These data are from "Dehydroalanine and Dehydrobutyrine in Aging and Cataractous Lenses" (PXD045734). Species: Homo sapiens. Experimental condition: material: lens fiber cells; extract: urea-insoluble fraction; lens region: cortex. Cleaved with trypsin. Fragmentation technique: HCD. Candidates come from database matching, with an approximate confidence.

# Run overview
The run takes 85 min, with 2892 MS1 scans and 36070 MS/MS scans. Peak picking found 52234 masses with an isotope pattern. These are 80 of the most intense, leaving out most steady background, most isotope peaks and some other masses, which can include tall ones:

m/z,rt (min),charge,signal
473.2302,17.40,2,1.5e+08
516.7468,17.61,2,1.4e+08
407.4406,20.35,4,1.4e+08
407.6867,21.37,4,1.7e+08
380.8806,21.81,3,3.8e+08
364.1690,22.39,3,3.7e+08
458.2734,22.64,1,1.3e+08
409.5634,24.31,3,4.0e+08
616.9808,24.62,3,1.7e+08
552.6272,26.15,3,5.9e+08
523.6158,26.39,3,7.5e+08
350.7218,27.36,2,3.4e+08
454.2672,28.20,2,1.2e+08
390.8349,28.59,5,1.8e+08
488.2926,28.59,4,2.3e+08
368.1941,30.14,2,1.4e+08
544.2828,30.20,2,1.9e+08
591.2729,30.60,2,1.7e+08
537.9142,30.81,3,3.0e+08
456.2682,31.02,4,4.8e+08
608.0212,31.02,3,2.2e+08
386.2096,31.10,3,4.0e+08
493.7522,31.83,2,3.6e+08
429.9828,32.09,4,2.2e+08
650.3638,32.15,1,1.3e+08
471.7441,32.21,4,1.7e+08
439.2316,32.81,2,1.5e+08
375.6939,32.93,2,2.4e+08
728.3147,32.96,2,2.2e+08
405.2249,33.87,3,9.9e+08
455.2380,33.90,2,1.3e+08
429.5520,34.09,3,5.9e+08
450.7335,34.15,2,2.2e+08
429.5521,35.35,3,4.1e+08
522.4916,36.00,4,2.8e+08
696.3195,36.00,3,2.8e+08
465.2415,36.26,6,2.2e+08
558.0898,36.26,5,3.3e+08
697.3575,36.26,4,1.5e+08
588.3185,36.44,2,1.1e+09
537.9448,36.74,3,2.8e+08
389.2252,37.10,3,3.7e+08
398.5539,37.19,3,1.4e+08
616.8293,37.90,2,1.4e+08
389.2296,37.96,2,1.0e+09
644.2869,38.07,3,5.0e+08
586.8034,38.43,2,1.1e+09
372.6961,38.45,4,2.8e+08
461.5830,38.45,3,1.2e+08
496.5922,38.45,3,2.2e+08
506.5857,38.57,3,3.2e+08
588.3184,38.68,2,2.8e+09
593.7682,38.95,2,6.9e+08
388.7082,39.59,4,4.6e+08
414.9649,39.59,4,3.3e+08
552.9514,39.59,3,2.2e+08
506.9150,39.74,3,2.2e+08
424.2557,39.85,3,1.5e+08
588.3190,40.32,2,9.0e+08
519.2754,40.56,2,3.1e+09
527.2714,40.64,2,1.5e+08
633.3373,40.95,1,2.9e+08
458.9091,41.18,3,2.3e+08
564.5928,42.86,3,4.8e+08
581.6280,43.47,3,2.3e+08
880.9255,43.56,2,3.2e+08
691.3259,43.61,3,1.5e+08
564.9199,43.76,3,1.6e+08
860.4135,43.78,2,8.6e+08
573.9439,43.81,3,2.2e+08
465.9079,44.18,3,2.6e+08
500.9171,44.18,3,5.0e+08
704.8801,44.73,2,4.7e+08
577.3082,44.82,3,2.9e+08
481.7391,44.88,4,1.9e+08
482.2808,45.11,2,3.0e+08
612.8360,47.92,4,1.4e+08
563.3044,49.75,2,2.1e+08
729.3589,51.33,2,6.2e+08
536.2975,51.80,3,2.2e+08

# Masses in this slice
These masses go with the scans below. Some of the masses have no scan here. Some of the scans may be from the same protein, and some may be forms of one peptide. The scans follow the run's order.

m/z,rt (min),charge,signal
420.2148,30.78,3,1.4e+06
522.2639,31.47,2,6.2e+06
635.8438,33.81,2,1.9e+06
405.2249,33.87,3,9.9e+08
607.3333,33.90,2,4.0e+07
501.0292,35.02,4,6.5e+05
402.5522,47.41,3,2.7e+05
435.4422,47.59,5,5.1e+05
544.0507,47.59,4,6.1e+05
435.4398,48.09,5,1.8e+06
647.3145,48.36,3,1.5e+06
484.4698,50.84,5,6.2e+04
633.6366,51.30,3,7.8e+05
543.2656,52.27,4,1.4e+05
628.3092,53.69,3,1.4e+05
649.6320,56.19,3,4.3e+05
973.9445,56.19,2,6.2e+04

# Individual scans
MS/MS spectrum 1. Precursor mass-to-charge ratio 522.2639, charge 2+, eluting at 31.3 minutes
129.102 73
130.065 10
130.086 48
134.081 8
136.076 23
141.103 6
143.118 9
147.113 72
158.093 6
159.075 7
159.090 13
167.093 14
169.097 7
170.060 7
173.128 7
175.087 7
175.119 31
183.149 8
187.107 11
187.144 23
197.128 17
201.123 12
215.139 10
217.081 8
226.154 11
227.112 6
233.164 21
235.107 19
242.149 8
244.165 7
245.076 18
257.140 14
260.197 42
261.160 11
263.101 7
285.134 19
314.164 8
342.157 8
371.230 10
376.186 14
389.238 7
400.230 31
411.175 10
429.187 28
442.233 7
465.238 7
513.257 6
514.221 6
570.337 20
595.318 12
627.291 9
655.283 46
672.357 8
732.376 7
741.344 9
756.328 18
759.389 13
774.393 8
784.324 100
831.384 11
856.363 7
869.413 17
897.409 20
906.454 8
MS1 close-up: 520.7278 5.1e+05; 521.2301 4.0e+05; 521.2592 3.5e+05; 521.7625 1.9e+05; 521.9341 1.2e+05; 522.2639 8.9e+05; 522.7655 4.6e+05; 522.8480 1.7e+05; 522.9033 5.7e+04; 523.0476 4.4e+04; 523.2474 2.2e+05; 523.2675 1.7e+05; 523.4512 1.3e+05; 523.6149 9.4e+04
Top hit: HFSPE[Carbamidomethyl]ELK
Conf.: tentative
Runners-up: none in contention
Source protein: Alpha-crystallin B chain (CRYAB, P02511), if the peptide is right
Ion assignments:
- 129.102: y1-H2O+
- 130.086: y1-NH3+
- 147.113: y1+
- 257.140: a2+
- 260.197: y2+
- 285.134: b2+
- 371.230: y3-H2O+
- 389.238: y3+
- 513.257: precursor-H2O++
- 627.291: a5+
- 655.283: b5+
- 672.357: y5+
- 756.328: a6+
- 759.389: y6+
- 784.324: b6+
- 869.413: a7+
- 897.409: b7+
- 906.454: y7+

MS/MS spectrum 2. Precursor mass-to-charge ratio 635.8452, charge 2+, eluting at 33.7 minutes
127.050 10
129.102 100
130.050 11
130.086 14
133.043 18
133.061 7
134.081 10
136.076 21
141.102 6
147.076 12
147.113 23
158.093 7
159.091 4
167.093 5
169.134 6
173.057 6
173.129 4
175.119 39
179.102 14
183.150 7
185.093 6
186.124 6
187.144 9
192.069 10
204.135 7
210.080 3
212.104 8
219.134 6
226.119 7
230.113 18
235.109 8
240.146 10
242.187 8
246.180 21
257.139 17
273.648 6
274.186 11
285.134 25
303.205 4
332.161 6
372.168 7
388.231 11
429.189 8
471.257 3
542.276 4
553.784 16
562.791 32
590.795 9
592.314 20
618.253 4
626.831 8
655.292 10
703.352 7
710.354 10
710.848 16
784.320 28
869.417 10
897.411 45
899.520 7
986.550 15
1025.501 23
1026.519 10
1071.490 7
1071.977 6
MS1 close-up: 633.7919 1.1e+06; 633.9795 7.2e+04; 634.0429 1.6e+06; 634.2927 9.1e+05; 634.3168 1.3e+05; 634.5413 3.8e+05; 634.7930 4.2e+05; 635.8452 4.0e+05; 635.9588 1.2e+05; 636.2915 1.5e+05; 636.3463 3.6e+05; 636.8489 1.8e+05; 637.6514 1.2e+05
Top hit: HFSPE[Carbamidomethyl]ELKVK
Conf.: tentative
Runners-up: HFSPEE[Carbamidomethyl]LKVK - speculative
Positional isomers that this scan does not fully resolve.
Source protein: Alpha-crystallin B chain (CRYAB, P02511), if the peptide is right
Ion assignments (best match):
- 129.102: y1-H2O+
- 130.086: y1-NH3+
- 147.113: y1+
- 246.180: y2+
- 257.139: a2+
- 285.134: b2+
- 332.161: FSP internal
- 372.168: b3+
- 553.784: b9-H2O++
- 562.791: b9++
- 626.831: precursor-H2O++
- 784.320: b6+
- 869.417: a7+
- 897.411: b7+
- 899.520: y7+
- 986.550: y8+
- 1025.501: b8+

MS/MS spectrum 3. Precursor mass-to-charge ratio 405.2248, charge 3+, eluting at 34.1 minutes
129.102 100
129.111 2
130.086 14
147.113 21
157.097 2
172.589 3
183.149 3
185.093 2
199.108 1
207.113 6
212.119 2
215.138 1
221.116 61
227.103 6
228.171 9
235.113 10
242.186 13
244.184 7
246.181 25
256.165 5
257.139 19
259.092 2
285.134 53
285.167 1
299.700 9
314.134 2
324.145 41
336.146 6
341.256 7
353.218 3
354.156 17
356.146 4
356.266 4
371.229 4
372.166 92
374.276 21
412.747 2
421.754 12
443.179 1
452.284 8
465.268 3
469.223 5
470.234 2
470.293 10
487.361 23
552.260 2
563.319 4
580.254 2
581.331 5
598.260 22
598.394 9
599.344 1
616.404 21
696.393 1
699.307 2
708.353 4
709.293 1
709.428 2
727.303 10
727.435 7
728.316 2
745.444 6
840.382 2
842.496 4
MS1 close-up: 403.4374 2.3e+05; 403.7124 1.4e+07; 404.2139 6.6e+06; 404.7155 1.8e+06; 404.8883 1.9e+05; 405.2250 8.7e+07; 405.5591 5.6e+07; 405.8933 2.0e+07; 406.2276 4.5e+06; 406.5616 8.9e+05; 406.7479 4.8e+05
Top hit: HFSPEELKVK
Conf.: firm
Runners-up: none in contention
Source protein: Alpha-crystallin B chain (CRYAB, P02511)
Ion assignments:
- 129.102: y1-H2O+
- 130.086: y1-NH3+
- 147.113: y1+
- 157.097: SP-CO internal
- 185.093: SP internal
- 199.108: PE-CO internal
- 227.103: PE internal
- 228.171: y2-H2O+
- 235.113: b4++
- 242.186: LK internal
- 244.184: y4++
- 246.181: y2+
- 257.139: a2+
- 259.092: EE internal
- 285.134: b2+
- 299.700: y5-H2O++
- 314.134: SPE internal
- 341.256: LKV internal
- 353.218: ELK-H2O internal
- 354.156: b3-H2O+
- 356.146: PEE internal
- 356.266: y3-H2O+
- 371.229: ELK internal
- 372.166: b3+
- 374.276: y3+
- 412.747: y7-H2O++
- 421.754: y7++
- 443.179: SPEE internal
- 465.268: y8++
- 469.223: b4+
- 470.293: ELKV internal
- 487.361: y4+
- 580.254: b5-H2O+
- 598.260: b5+
- 598.394: y5-H2O+
- 616.404: y5+
- 696.393: PEELKV internal
- 699.307: a6+
- 709.293: b6-H2O+
- 727.303: b6+
- 727.435: y6-H2O+
- 745.444: y6+
- 840.382: b7+
- 842.496: y7+

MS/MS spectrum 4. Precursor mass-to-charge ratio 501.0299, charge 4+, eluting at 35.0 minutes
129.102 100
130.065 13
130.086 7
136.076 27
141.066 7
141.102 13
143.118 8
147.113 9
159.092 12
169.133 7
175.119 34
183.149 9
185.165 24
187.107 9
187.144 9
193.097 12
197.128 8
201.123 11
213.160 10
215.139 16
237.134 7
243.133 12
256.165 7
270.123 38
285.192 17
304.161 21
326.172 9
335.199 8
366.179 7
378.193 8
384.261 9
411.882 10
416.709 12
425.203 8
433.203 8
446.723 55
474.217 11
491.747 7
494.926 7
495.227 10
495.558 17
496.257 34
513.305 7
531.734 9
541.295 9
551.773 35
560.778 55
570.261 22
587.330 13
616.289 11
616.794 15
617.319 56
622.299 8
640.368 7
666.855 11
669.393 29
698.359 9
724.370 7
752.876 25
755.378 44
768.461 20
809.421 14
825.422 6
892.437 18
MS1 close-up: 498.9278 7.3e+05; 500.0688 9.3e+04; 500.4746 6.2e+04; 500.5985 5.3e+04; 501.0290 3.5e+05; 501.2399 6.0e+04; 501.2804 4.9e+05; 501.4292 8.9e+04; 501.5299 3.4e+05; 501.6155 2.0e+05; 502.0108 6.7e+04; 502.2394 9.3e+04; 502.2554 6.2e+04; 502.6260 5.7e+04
Top hit: VK[Carbamidomethyl]VLGDVIEVHGKHEER
Conf.: tentative
Runners-up: [Carbamidomethyl]-VKVLGDVIEVHGKHEER - speculative
Positional isomers that this scan does not fully resolve.
Source protein: Alpha-crystallin B chain (CRYAB, P02511), if the peptide is right
Ion assignments (best match):
- 175.119: y1+
- 185.165: VL-CO internal
- 213.160: VL internal
- 215.139: IE-CO internal
- 237.134: VH internal
- 243.133: IE internal
- 285.192: b2+
- 304.161: y2+
- 335.199: b6++
- 366.179: EVH internal
- 378.193: y6++
- 384.261: b3+
- 411.882: y10+++
- 433.203: y3+
- 446.723: y7++
- 496.257: y8++
- 551.773: y9-H2O++
- 560.778: y9++
- 570.261: y4+
- 617.319: y10++
- 666.855: y11++
- 669.393: b6+
- 698.359: y5+
- 724.370: y12++
- 752.876: y13++
- 755.378: y6+
- 768.461: b7+
- 809.421: y14++
- 892.437: y7+

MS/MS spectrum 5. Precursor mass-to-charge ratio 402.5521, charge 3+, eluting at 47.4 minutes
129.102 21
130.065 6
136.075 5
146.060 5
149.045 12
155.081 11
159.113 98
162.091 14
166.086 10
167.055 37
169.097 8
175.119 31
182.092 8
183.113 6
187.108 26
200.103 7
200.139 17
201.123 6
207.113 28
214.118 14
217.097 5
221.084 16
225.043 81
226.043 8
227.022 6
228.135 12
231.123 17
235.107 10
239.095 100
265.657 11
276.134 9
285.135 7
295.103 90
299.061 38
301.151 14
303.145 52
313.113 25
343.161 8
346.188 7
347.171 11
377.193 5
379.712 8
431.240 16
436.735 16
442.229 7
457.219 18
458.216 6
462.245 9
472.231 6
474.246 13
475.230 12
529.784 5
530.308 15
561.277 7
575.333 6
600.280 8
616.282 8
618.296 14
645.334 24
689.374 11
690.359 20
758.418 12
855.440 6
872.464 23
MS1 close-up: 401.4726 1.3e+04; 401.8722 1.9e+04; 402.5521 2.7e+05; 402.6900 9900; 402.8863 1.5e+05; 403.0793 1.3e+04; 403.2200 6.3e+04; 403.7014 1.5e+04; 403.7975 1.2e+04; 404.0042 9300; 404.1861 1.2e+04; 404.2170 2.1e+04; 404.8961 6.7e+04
Top hit: FSVNLDVKHF
Conf.: firm
Runners-up: none in contention
Source protein: Alpha-crystallin B chain (CRYAB, P02511)
Ion assignments:
- 166.086: y1+
- 207.113: a2+
- 217.097: b2-H2O+
- 235.107: b2+
- 265.657: y4++
- 285.135: y2-H2O+
- 301.151: SVN internal
- 303.145: y2+
- 343.161: NLD internal
- 379.712: y6++
- 431.240: y3+
- 436.735: y7++
- 442.229: VNLD internal
- 529.784: y9++
- 530.308: y4+
- 645.334: y5+
- 758.418: y6+
- 855.440: y7-NH3+
- 872.464: y7+

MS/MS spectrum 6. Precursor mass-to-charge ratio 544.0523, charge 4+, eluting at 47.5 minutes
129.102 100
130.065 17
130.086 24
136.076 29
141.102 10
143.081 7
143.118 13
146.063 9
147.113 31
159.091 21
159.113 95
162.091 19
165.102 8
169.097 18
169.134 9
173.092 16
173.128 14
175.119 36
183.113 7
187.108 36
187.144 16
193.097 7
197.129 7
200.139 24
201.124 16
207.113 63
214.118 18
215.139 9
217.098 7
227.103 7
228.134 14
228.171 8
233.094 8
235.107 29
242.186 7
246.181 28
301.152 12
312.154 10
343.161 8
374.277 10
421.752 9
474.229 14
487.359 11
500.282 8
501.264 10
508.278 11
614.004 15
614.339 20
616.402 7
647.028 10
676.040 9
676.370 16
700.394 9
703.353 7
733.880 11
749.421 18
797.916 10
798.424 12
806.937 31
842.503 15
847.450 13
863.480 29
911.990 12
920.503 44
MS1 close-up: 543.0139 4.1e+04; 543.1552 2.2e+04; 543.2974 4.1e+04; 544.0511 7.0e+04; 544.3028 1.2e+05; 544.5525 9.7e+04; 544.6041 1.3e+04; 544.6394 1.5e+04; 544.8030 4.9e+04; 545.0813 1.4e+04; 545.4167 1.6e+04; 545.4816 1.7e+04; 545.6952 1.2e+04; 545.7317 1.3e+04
Top hit: FSVNLDVKH[Carbamidomethyl]FSPEELKVK
Conf.: tentative
Runners-up: FSVNLDVK[Carbamidomethyl]HFSPEELKVK - speculative
Positional isomers that this scan does not fully resolve.
Source protein: Alpha-crystallin B chain (CRYAB, P02511), if the peptide is right
Ion assignments (best match):
- 129.102: y1-H2O+
- 130.086: y1-NH3+
- 147.113: y1+
- 207.113: a2+
- 217.098: b2-H2O+
- 228.171: y2-H2O+
- 235.107: b2+
- 246.181: y2+
- 301.152: SVN internal
- 343.161: NLD internal
- 374.277: y3+
- 421.752: y7++
- 487.359: y4+
- 614.004: y15+++
- 614.339: y15+++ iso1
- 616.402: y5+
- 647.028: y16+++
- 676.040: y17+++
- 676.370: y17+++ iso1
- 749.421: y12++
- 798.424: y13-NH3++
- 806.937: y13++
- 842.503: y7+
- 863.480: y14++
- 911.990: y15-NH3++
- 920.503: y15++

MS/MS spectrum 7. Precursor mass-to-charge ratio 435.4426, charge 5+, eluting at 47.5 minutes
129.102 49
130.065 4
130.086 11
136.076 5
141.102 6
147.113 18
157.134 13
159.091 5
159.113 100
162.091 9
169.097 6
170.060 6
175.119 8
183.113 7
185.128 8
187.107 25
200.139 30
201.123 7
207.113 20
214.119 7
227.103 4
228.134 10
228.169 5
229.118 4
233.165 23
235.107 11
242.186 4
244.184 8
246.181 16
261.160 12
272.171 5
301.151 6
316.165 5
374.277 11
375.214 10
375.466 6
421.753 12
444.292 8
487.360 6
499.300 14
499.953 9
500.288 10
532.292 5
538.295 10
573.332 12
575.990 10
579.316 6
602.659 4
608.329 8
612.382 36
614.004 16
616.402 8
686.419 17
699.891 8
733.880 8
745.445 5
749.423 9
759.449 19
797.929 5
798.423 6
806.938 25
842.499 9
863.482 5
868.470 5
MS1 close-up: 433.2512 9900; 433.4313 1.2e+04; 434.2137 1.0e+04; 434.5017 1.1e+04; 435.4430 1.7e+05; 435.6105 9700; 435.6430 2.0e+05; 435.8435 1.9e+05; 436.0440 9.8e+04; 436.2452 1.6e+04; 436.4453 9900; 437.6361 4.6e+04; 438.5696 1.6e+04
Top hit: FSVNLDVKH[Carbamidomethyl]FSPEELKVK
Conf.: tentative
Runners-up: FSVNLDVK[Carbamidomethyl]HFSPEELKVK - speculative
Positional isomers that this scan does not fully resolve.
Source protein: Alpha-crystallin B chain (CRYAB, P02511), if the peptide is right
Ion assignments (best match):
- 129.102: y1-H2O+
- 130.086: y1-NH3+
- 147.113: y1+
- 207.113: a2+
- 228.169: y2-H2O+
- 235.107: b2+
- 244.184: y4++
- 246.181: y2+
- 301.151: SVN internal
- 316.165: b3-H2O+
- 374.277: y3+
- 421.753: y7++
- 487.360: y4+
- 499.953: y12+++
- 500.288: y12+++ iso1
- 538.295: y13+++
- 575.990: y14+++
- 614.004: y15+++
- 616.402: y5+
- 699.891: y11++
- 745.445: y6+
- 749.423: y12++
- 797.929: y13-H2O++
- 798.423: y13-NH3++
- 806.938: y13++
- 842.499: y7+
- 863.482: y14++

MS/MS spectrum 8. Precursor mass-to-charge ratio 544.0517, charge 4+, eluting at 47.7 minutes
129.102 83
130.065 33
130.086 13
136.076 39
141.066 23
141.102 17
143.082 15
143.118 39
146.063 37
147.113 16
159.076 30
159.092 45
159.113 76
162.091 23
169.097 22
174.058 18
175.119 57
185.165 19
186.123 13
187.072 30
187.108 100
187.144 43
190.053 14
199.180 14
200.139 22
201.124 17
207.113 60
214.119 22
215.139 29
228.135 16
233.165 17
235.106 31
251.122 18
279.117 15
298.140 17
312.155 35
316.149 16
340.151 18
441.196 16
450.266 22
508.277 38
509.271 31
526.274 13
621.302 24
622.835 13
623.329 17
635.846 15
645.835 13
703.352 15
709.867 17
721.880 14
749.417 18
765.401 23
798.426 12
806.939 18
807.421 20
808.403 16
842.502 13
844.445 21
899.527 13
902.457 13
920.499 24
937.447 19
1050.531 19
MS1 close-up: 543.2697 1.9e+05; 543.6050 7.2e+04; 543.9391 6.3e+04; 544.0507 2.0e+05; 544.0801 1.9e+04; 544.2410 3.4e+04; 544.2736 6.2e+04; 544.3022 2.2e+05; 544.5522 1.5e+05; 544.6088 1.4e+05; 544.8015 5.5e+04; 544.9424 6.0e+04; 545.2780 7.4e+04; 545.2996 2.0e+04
Top hit: FSVNLDVKHFSPEELK[Carbamidomethyl]VK
Conf.: speculative
Runners-up: FSVNLDVKHFSPE[Carbamidomethyl]ELKVK - speculative; FSVNLDVKHFSPEE[Carbamidomethyl]LKVK - speculative
Positional isomers that this scan does not fully resolve.
Source protein: Alpha-crystallin B chain (CRYAB, P02511), if the peptide is right
Ion assignments (best match):
- 129.102: y1-H2O+
- 130.086: y1-NH3+
- 147.113: y1+
- 207.113: a2+
- 235.106: b2+
- 450.266: y7++
- 635.846: y10++
- 749.417: y12++
- 798.426: y13-NH3++
- 806.939: y13++
- 899.527: y7+
- 920.499: y15++

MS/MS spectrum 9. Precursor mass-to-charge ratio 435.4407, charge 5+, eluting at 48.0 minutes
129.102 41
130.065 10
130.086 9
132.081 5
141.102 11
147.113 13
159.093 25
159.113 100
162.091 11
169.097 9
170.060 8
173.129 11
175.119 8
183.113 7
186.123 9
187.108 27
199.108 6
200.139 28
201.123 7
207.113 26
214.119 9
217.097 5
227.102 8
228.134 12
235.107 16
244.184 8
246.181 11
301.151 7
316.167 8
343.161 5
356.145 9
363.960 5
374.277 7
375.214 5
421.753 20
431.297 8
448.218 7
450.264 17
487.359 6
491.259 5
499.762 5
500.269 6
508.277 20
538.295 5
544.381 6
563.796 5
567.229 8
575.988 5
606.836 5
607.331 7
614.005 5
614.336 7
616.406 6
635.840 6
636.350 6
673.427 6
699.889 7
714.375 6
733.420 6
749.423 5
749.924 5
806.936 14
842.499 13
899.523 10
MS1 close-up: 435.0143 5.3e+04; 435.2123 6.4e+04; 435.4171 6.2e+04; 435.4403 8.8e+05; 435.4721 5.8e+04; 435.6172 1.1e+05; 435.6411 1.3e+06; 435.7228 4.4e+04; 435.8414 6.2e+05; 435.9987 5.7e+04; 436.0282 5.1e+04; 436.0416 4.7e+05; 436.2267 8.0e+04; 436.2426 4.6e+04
Top hit: FSVNLDVKH[Carbamidomethyl]FSPEELKVK
Conf.: speculative
Runners-up: FSVNLDVK[Carbamidomethyl]HFSPEELKVK - speculative
Positional isomers that this scan does not fully resolve.
Source protein: Alpha-crystallin B chain (CRYAB, P02511), if the peptide is right
Ion assignments (best match):
- 129.102: y1-H2O+
- 130.086: y1-NH3+
- 147.113: y1+
- 207.113: a2+
- 217.097: b2-H2O+
- 235.107: b2+
- 244.184: y4++
- 246.181: y2+
- 301.151: SVN internal
- 316.167: b3-H2O+
- 343.161: NLD internal
- 356.145: PEE internal
- 374.277: y3+
- 421.753: y7++
- 448.218: b4+
- 487.359: y4+
- 500.269: EELK internal
- 538.295: y13+++
- 575.988: y14+++
- 614.005: y15+++
- 614.336: y15+++ iso1
- 616.406: y5+
- 635.840: y10++
- 699.889: y11++
- 749.423: y12++
- 749.924: y12++ iso1
- 806.936: y13++
- 842.499: y7+

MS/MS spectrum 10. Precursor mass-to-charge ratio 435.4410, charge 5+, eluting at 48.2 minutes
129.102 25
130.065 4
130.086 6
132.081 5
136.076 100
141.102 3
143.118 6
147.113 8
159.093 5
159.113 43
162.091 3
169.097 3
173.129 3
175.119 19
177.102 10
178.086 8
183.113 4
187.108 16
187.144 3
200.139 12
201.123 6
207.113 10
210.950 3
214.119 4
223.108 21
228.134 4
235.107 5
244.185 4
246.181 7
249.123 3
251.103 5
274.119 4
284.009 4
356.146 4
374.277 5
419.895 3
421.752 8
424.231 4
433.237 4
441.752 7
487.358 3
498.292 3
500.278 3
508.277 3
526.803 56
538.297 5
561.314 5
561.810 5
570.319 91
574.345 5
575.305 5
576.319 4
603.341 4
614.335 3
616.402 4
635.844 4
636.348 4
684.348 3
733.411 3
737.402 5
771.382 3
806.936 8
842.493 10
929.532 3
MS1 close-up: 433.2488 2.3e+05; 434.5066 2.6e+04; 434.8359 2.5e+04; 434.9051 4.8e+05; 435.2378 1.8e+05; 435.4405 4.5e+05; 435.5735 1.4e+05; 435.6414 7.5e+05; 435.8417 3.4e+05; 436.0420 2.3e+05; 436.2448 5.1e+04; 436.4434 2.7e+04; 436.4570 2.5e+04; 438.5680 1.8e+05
Against scan 3, the neutral mass is about 959.52 Da heavier. Shared peaks include that scan's y1+, y2+, y3+, y4+, y4++, y5+, y7+ and y7++.
Top hit: FSVNLDVKH[Carbamidomethyl]FSPEELKVK
Conf.: fair
Runners-up: FSVNLDVK[Carbamidomethyl]HFSPEELKVK - speculative
Positional isomers that this scan does not fully resolve.
Source protein: Alpha-crystallin B chain (CRYAB, P02511), if the peptide is right
Ion assignments (best match):
- 129.102: y1-H2O+
- 130.086: y1-NH3+
- 147.113: y1+
- 207.113: a2+
- 235.107: b2+
- 244.185: y4++
- 246.181: y2+
- 374.277: y3+
- 421.752: y7++
- 424.231: y10+++
- 487.358: y4+
- 538.297: y13+++
- 616.402: y5+
- 635.844: y10++
- 636.348: y10++ iso1
- 806.936: y13++
- 842.493: y7+
- 929.532: y8+

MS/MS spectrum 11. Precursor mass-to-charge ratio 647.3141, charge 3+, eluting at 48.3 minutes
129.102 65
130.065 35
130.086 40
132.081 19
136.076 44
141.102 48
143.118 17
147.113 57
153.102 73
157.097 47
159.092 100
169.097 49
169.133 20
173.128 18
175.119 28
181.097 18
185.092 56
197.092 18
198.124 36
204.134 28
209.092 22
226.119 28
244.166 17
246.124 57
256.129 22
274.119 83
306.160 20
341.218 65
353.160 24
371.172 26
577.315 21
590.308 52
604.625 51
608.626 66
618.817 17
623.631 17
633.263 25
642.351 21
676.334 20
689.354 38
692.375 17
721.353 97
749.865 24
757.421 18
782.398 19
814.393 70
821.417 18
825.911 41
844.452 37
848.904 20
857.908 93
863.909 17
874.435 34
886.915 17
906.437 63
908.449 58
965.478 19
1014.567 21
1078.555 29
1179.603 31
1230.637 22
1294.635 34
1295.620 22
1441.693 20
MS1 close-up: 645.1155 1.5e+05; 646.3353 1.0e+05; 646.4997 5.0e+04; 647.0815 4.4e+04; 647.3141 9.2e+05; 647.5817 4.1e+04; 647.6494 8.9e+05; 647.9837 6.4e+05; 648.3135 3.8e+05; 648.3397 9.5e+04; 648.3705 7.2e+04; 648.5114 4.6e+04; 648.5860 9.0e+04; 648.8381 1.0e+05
Top hit: [Carbamidomethyl]-APSWFDTGLSEM[Oxidation]RLEK
Conf.: tentative
Runners-up: none in contention
Source protein: Alpha-crystallin B chain (CRYAB, P02511), if the peptide is right
Ion assignments:
- 129.102: y1-H2O+
- 130.086: y1-NH3+
- 147.113: y1+
- 159.092: immonium W
- 198.124: a2+
- 226.119: b2+
- 353.160: PSW-H2O internal
- 371.172: PSW internal
- 590.308: y10++
- 604.625: y15+++
- 633.263: PSWFD internal
- 689.354: y12-CH4SO++
- 692.375: y5+
- 721.353: y12++
- 757.421: y6-CH4SO+
- 782.398: y13-CH4SO++
- 814.393: y13++
- 821.417: y6+
- 825.911: y14-CH4SO++
- 844.452: y7-CH4SO+
- 848.904: y14-H2O++
- 857.908: y14++
- 874.435: y15-CH4SO++
- 906.437: y15++
- 908.449: y7+
- 1078.555: y9+
- 1179.603: y10+
- 1230.637: y11-CH4SO+
- 1294.635: y11+
- 1441.693: y12+

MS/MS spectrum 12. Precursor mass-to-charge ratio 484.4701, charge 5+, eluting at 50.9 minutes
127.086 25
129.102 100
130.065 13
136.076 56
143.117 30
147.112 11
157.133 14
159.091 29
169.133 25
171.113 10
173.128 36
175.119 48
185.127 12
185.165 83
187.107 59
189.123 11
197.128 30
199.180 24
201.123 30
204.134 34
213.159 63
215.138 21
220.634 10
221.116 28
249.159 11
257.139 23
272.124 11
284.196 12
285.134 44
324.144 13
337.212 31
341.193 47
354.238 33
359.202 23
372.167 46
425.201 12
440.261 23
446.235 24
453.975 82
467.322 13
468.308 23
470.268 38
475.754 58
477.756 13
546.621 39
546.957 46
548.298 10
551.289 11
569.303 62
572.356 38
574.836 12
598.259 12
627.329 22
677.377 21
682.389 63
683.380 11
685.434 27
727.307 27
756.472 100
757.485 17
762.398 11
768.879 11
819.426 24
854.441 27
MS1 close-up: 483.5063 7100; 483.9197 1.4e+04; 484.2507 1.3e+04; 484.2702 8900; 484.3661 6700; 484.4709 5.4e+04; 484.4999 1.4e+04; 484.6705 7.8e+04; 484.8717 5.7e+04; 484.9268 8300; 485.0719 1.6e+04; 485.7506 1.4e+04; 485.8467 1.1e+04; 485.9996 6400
Top hit: HFSPEELKVK[Carboxymethyl]VLGDVIEVHGK
Conf.: speculative
Runners-up: HFSPEELK[Carboxymethyl]VKVLGDVIEVHGK - speculative
Positional isomers that this scan does not fully resolve.
Source protein: Alpha-crystallin B chain (CRYAB, P02511), if the peptide is right
Ion assignments (best match):
- 129.102: y1-H2O+
- 147.112: y1+
- 187.107: y2-NH3+
- 204.134: y2+
- 220.634: y4++
- 257.139: a2+
- 272.124: GDV internal
- 285.134: b2+
- 341.193: y3+
- 372.167: b3+
- 440.261: y4+
- 546.621: b14+++
- 546.957: b14+++ iso1
- 551.289: y5-H2O+
- 569.303: y5+
- 598.259: b5+
- 627.329: b10++
- 682.389: y6+
- 727.307: b6+
- 819.426: b14++

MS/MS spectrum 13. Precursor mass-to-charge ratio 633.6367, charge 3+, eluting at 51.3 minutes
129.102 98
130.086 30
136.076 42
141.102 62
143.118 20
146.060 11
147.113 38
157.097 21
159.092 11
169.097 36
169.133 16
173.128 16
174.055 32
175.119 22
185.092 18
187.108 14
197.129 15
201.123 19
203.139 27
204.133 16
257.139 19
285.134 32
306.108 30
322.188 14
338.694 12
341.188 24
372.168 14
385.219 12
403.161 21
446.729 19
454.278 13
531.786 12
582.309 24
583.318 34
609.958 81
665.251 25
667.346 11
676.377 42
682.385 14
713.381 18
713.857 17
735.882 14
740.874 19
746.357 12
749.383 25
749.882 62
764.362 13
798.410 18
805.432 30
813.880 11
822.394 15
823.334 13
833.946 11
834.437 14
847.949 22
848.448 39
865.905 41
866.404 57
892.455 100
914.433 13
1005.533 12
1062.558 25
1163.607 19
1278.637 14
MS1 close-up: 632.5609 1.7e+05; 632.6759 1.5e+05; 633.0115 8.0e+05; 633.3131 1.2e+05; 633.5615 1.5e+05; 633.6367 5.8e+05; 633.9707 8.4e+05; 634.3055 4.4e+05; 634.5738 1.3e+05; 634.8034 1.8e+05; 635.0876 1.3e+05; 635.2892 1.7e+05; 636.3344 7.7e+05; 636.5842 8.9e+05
Top hit: APSW[Dioxidation]FDTGLSEMRLEK
Conf.: good
Runners-up: none in contention
Source protein: Alpha-crystallin B chain (CRYAB, P02511)
Ion assignments:
- 129.102: y1-H2O+
- 130.086: y1-NH3+
- 141.102: a2+
- 147.113: y1+
- 159.092: immonium W
- 169.097: b2+
- 338.694: y5++
- 403.161: PSW[Dioxidation] internal
- 446.729: y7++
- 531.786: y9++
- 582.309: y10++
- 609.958: y15+++
- 665.251: PSW[Dioxidation]FD internal
- 676.377: y5+
- 805.432: y6+
- 813.880: y13-NH3++
- 822.394: y13++
- 865.905: y14++
- 866.404: y14++ iso1
- 892.455: y7+
- 914.433: y15++
- 1005.533: y8+
- 1062.558: y9+
- 1163.607: y10+
- 1278.637: y11+

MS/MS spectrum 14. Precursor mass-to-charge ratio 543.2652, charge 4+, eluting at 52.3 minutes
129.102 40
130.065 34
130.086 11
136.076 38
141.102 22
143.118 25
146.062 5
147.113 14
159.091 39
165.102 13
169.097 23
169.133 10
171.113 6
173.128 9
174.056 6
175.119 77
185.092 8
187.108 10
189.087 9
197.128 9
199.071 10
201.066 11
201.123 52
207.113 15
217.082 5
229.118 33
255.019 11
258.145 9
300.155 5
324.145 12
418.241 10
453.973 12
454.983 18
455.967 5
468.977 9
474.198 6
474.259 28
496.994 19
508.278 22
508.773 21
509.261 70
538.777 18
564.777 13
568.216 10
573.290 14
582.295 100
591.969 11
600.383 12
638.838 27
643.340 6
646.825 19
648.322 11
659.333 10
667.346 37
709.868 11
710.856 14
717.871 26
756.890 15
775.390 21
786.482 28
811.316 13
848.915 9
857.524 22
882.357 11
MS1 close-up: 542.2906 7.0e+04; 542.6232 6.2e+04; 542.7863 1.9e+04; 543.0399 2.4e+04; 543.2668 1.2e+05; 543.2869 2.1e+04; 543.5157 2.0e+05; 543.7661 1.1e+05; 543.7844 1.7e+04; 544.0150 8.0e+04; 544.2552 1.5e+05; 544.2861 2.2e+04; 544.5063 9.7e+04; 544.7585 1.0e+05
Against scan 13, this peptide measures about 271.14 Da heavier. The peaks in common include scan 13's b2+. Shifted by that mass, divided by the ion's charge: that scan's y5++ to 474.259 (y7++ here), y7++ to 582.295 (y9++ here), y9++ to 667.346 (y11++ here), y10++ to 717.871 (y12++ here).
Top hit: APSW[Dioxidation]FDTGLSEMRLEKDR
Conf.: good
Runners-up: none in contention
Source protein: Alpha-crystallin B chain (CRYAB, P02511)
Ion assignments:
- 141.102: a2+
- 159.091: immonium W
- 169.097: b2+
- 175.119: y1+
- 258.145: GLS internal
- 418.241: y3+
- 474.198: b4+
- 474.259: y7++
- 538.777: y8++
- 573.290: y9-H2O++
- 582.295: y9++
- 638.838: y10++
- 643.340: y5-NH3+
- 667.346: y11++
- 717.871: y12++
- 775.390: y13++
- 848.915: y14++

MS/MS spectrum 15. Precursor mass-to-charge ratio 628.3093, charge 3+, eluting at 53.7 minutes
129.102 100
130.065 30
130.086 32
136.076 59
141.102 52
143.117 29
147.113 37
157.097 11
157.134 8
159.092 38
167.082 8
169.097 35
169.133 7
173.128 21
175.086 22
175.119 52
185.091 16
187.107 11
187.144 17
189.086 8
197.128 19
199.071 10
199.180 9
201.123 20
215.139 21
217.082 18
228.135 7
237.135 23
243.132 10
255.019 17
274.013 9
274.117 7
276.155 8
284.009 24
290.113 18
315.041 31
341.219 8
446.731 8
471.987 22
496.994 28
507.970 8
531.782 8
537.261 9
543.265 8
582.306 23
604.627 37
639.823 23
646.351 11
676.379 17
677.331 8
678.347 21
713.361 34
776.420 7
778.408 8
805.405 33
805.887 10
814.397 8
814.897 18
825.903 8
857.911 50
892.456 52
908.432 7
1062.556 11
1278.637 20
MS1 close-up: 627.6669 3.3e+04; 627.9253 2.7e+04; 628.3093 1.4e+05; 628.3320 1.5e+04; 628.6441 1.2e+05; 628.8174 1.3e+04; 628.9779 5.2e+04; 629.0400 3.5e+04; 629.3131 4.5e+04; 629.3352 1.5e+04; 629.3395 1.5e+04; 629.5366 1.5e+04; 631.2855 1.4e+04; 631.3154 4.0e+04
Compared with scan 13, this peptide measures about 15.98 Da lighter. Recurring here: scan 13's y1+, y5+, y7+, y7++, y9+, y9++, y10++ and y11+. Moved by the same mass, divided by the ion's charge: that scan's y13++ to 814.397, y14++ to 857.911, y15+++ to 604.627.
Top hit: APSW[Oxidation]FDTGLSEMRLEK
Conf.: good
Runners-up: none in contention
Source protein: Alpha-crystallin B chain (CRYAB, P02511)
Ion assignments:
- 129.102: y1-H2O+
- 130.086: y1-NH3+
- 141.102: a2+
- 147.113: y1+
- 159.092: immonium W
- 169.097: b2+
- 228.135: a3+
- 276.155: y2+
- 446.731: y7++
- 531.782: y9++
- 543.265: y13+++
- 582.306: y10++
- 604.627: y15+++
- 639.823: y11++
- 676.379: y5+
- 713.361: y12++
- 805.887: y13-NH3++
- 814.397: y13++
- 857.911: y14++
- 892.456: y7+
- 1062.556: y9+
- 1278.637: y11+

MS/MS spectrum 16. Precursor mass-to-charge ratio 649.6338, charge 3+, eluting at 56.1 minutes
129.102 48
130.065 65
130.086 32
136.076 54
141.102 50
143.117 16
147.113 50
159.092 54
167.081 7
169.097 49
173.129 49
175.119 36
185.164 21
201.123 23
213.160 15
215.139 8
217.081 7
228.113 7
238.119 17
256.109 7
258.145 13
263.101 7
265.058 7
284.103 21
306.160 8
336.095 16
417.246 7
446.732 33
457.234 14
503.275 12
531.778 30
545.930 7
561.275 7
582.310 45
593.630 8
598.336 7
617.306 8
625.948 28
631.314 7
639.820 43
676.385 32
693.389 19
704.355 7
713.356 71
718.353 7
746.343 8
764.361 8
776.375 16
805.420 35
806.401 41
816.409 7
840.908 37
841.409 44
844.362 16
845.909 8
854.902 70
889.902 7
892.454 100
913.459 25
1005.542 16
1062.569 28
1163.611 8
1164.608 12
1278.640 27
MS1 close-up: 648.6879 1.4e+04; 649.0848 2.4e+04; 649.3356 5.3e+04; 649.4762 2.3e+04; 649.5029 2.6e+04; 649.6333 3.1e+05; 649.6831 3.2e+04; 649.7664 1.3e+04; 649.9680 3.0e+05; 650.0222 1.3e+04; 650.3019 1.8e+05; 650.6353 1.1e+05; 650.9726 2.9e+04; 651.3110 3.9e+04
Against scan 13, the neutral mass is about 47.99 Da heavier. Shared peaks include that scan's y7+, y7++, y8+, y9+, y9++, y10+, y10++ and y11+. Moved by the same mass, divided by the ion's charge: that scan's y14++ to 889.902, y15+++ to 625.948.
Top hit: APS[Phospho]WFDTGLSEMRLEK
Conf.: firm
Runners-up: none in contention
Source protein: Alpha-crystallin B chain (CRYAB, P02511)
Ion assignments:
- 129.102: y1-H2O+
- 130.086: y1-NH3+
- 141.102: a2+
- 147.113: y1+
- 159.092: immonium W
- 169.097: b2+
- 173.129: LS-CO internal
- 201.123: LS internal
- 217.081: DT internal
- 238.119: b3-H3PO4+
- 258.145: y2-H2O+
- 263.101: FD internal
- 265.058: PS[Phospho] internal
- 336.095: b3+
- 446.732: y7++
- 503.275: y8++
- 531.778: y9++
- 582.310: y10++
- 625.948: y15+++
- 631.314: y11-NH3++
- 639.820: y11++
- 676.385: y5+
- 704.355: y12-H2O++
- 713.356: y12++
- 805.420: y6+
- 806.401: y13++
- 840.908: y14-H3PO4++
- 841.409: y14-H3PO4++ iso1
- 844.362: b8-H3PO4+
- 889.902: y14++
- 892.454: y7+
- 1005.542: y8+
- 1062.569: y9+
- 1163.611: y10+
- 1278.640: y11+

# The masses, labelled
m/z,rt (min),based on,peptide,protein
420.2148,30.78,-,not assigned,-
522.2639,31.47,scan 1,HFSPE[Carbamidomethyl]ELK (uncertain),"CRYAB, if the peptide is right"
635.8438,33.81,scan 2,HFSPE[Carbamidomethyl]ELKVK (only a guess),"CRYAB, if the peptide is right"
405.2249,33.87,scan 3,HFSPEELKVK,CRYAB
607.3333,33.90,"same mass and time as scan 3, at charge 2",HFSPEELKVK,CRYAB
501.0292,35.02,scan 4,VK[Carbamidomethyl]VLGDVIEVHGKHEER (uncertain),"CRYAB, if the peptide is right"
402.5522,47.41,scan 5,FSVNLDVKHF,CRYAB
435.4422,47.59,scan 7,FSVNLDVKH[Carbamidomethyl]FSPEELKVK (only a guess),"CRYAB, if the peptide is right"
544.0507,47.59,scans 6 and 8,FSVNLDVKH[Carbamidomethyl]FSPEELKVK (only a guess),"CRYAB, if the peptide is right"
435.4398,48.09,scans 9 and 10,FSVNLDVKH[Carbamidomethyl]FSPEELKVK (uncertain),"CRYAB, if the peptide is right"
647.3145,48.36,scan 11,[Carbamidomethyl]-APSWFDTGLSEM[Oxidation]RLEK (uncertain),"CRYAB, if the peptide is right"
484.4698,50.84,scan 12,HFSPEELKVK[Carboxymethyl]VLGDVIEVHGK (only a guess),"CRYAB, if the peptide is right"
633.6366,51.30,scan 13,APSW[Dioxidation]FDTGLSEMRLEK,CRYAB
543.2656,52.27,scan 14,APSW[Dioxidation]FDTGLSEMRLEKDR,CRYAB
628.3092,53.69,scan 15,APSW[Oxidation]FDTGLSEMRLEK,CRYAB
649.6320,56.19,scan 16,APS[Phospho]WFDTGLSEMRLEK,CRYAB
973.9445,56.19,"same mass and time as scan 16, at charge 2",APS[Phospho]WFDTGLSEMRLEK,CRYAB

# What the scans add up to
- Scans 3, 5, 13, 14, 15 and 16: 4 peptides of Alpha-crystallin B chain (CRYAB, P02511). These scans cover residues 57-92 of its 175 residues. Scans 1, 2, 4, 6, 7, 8, 9, 10, 11 and 12 may belong here too.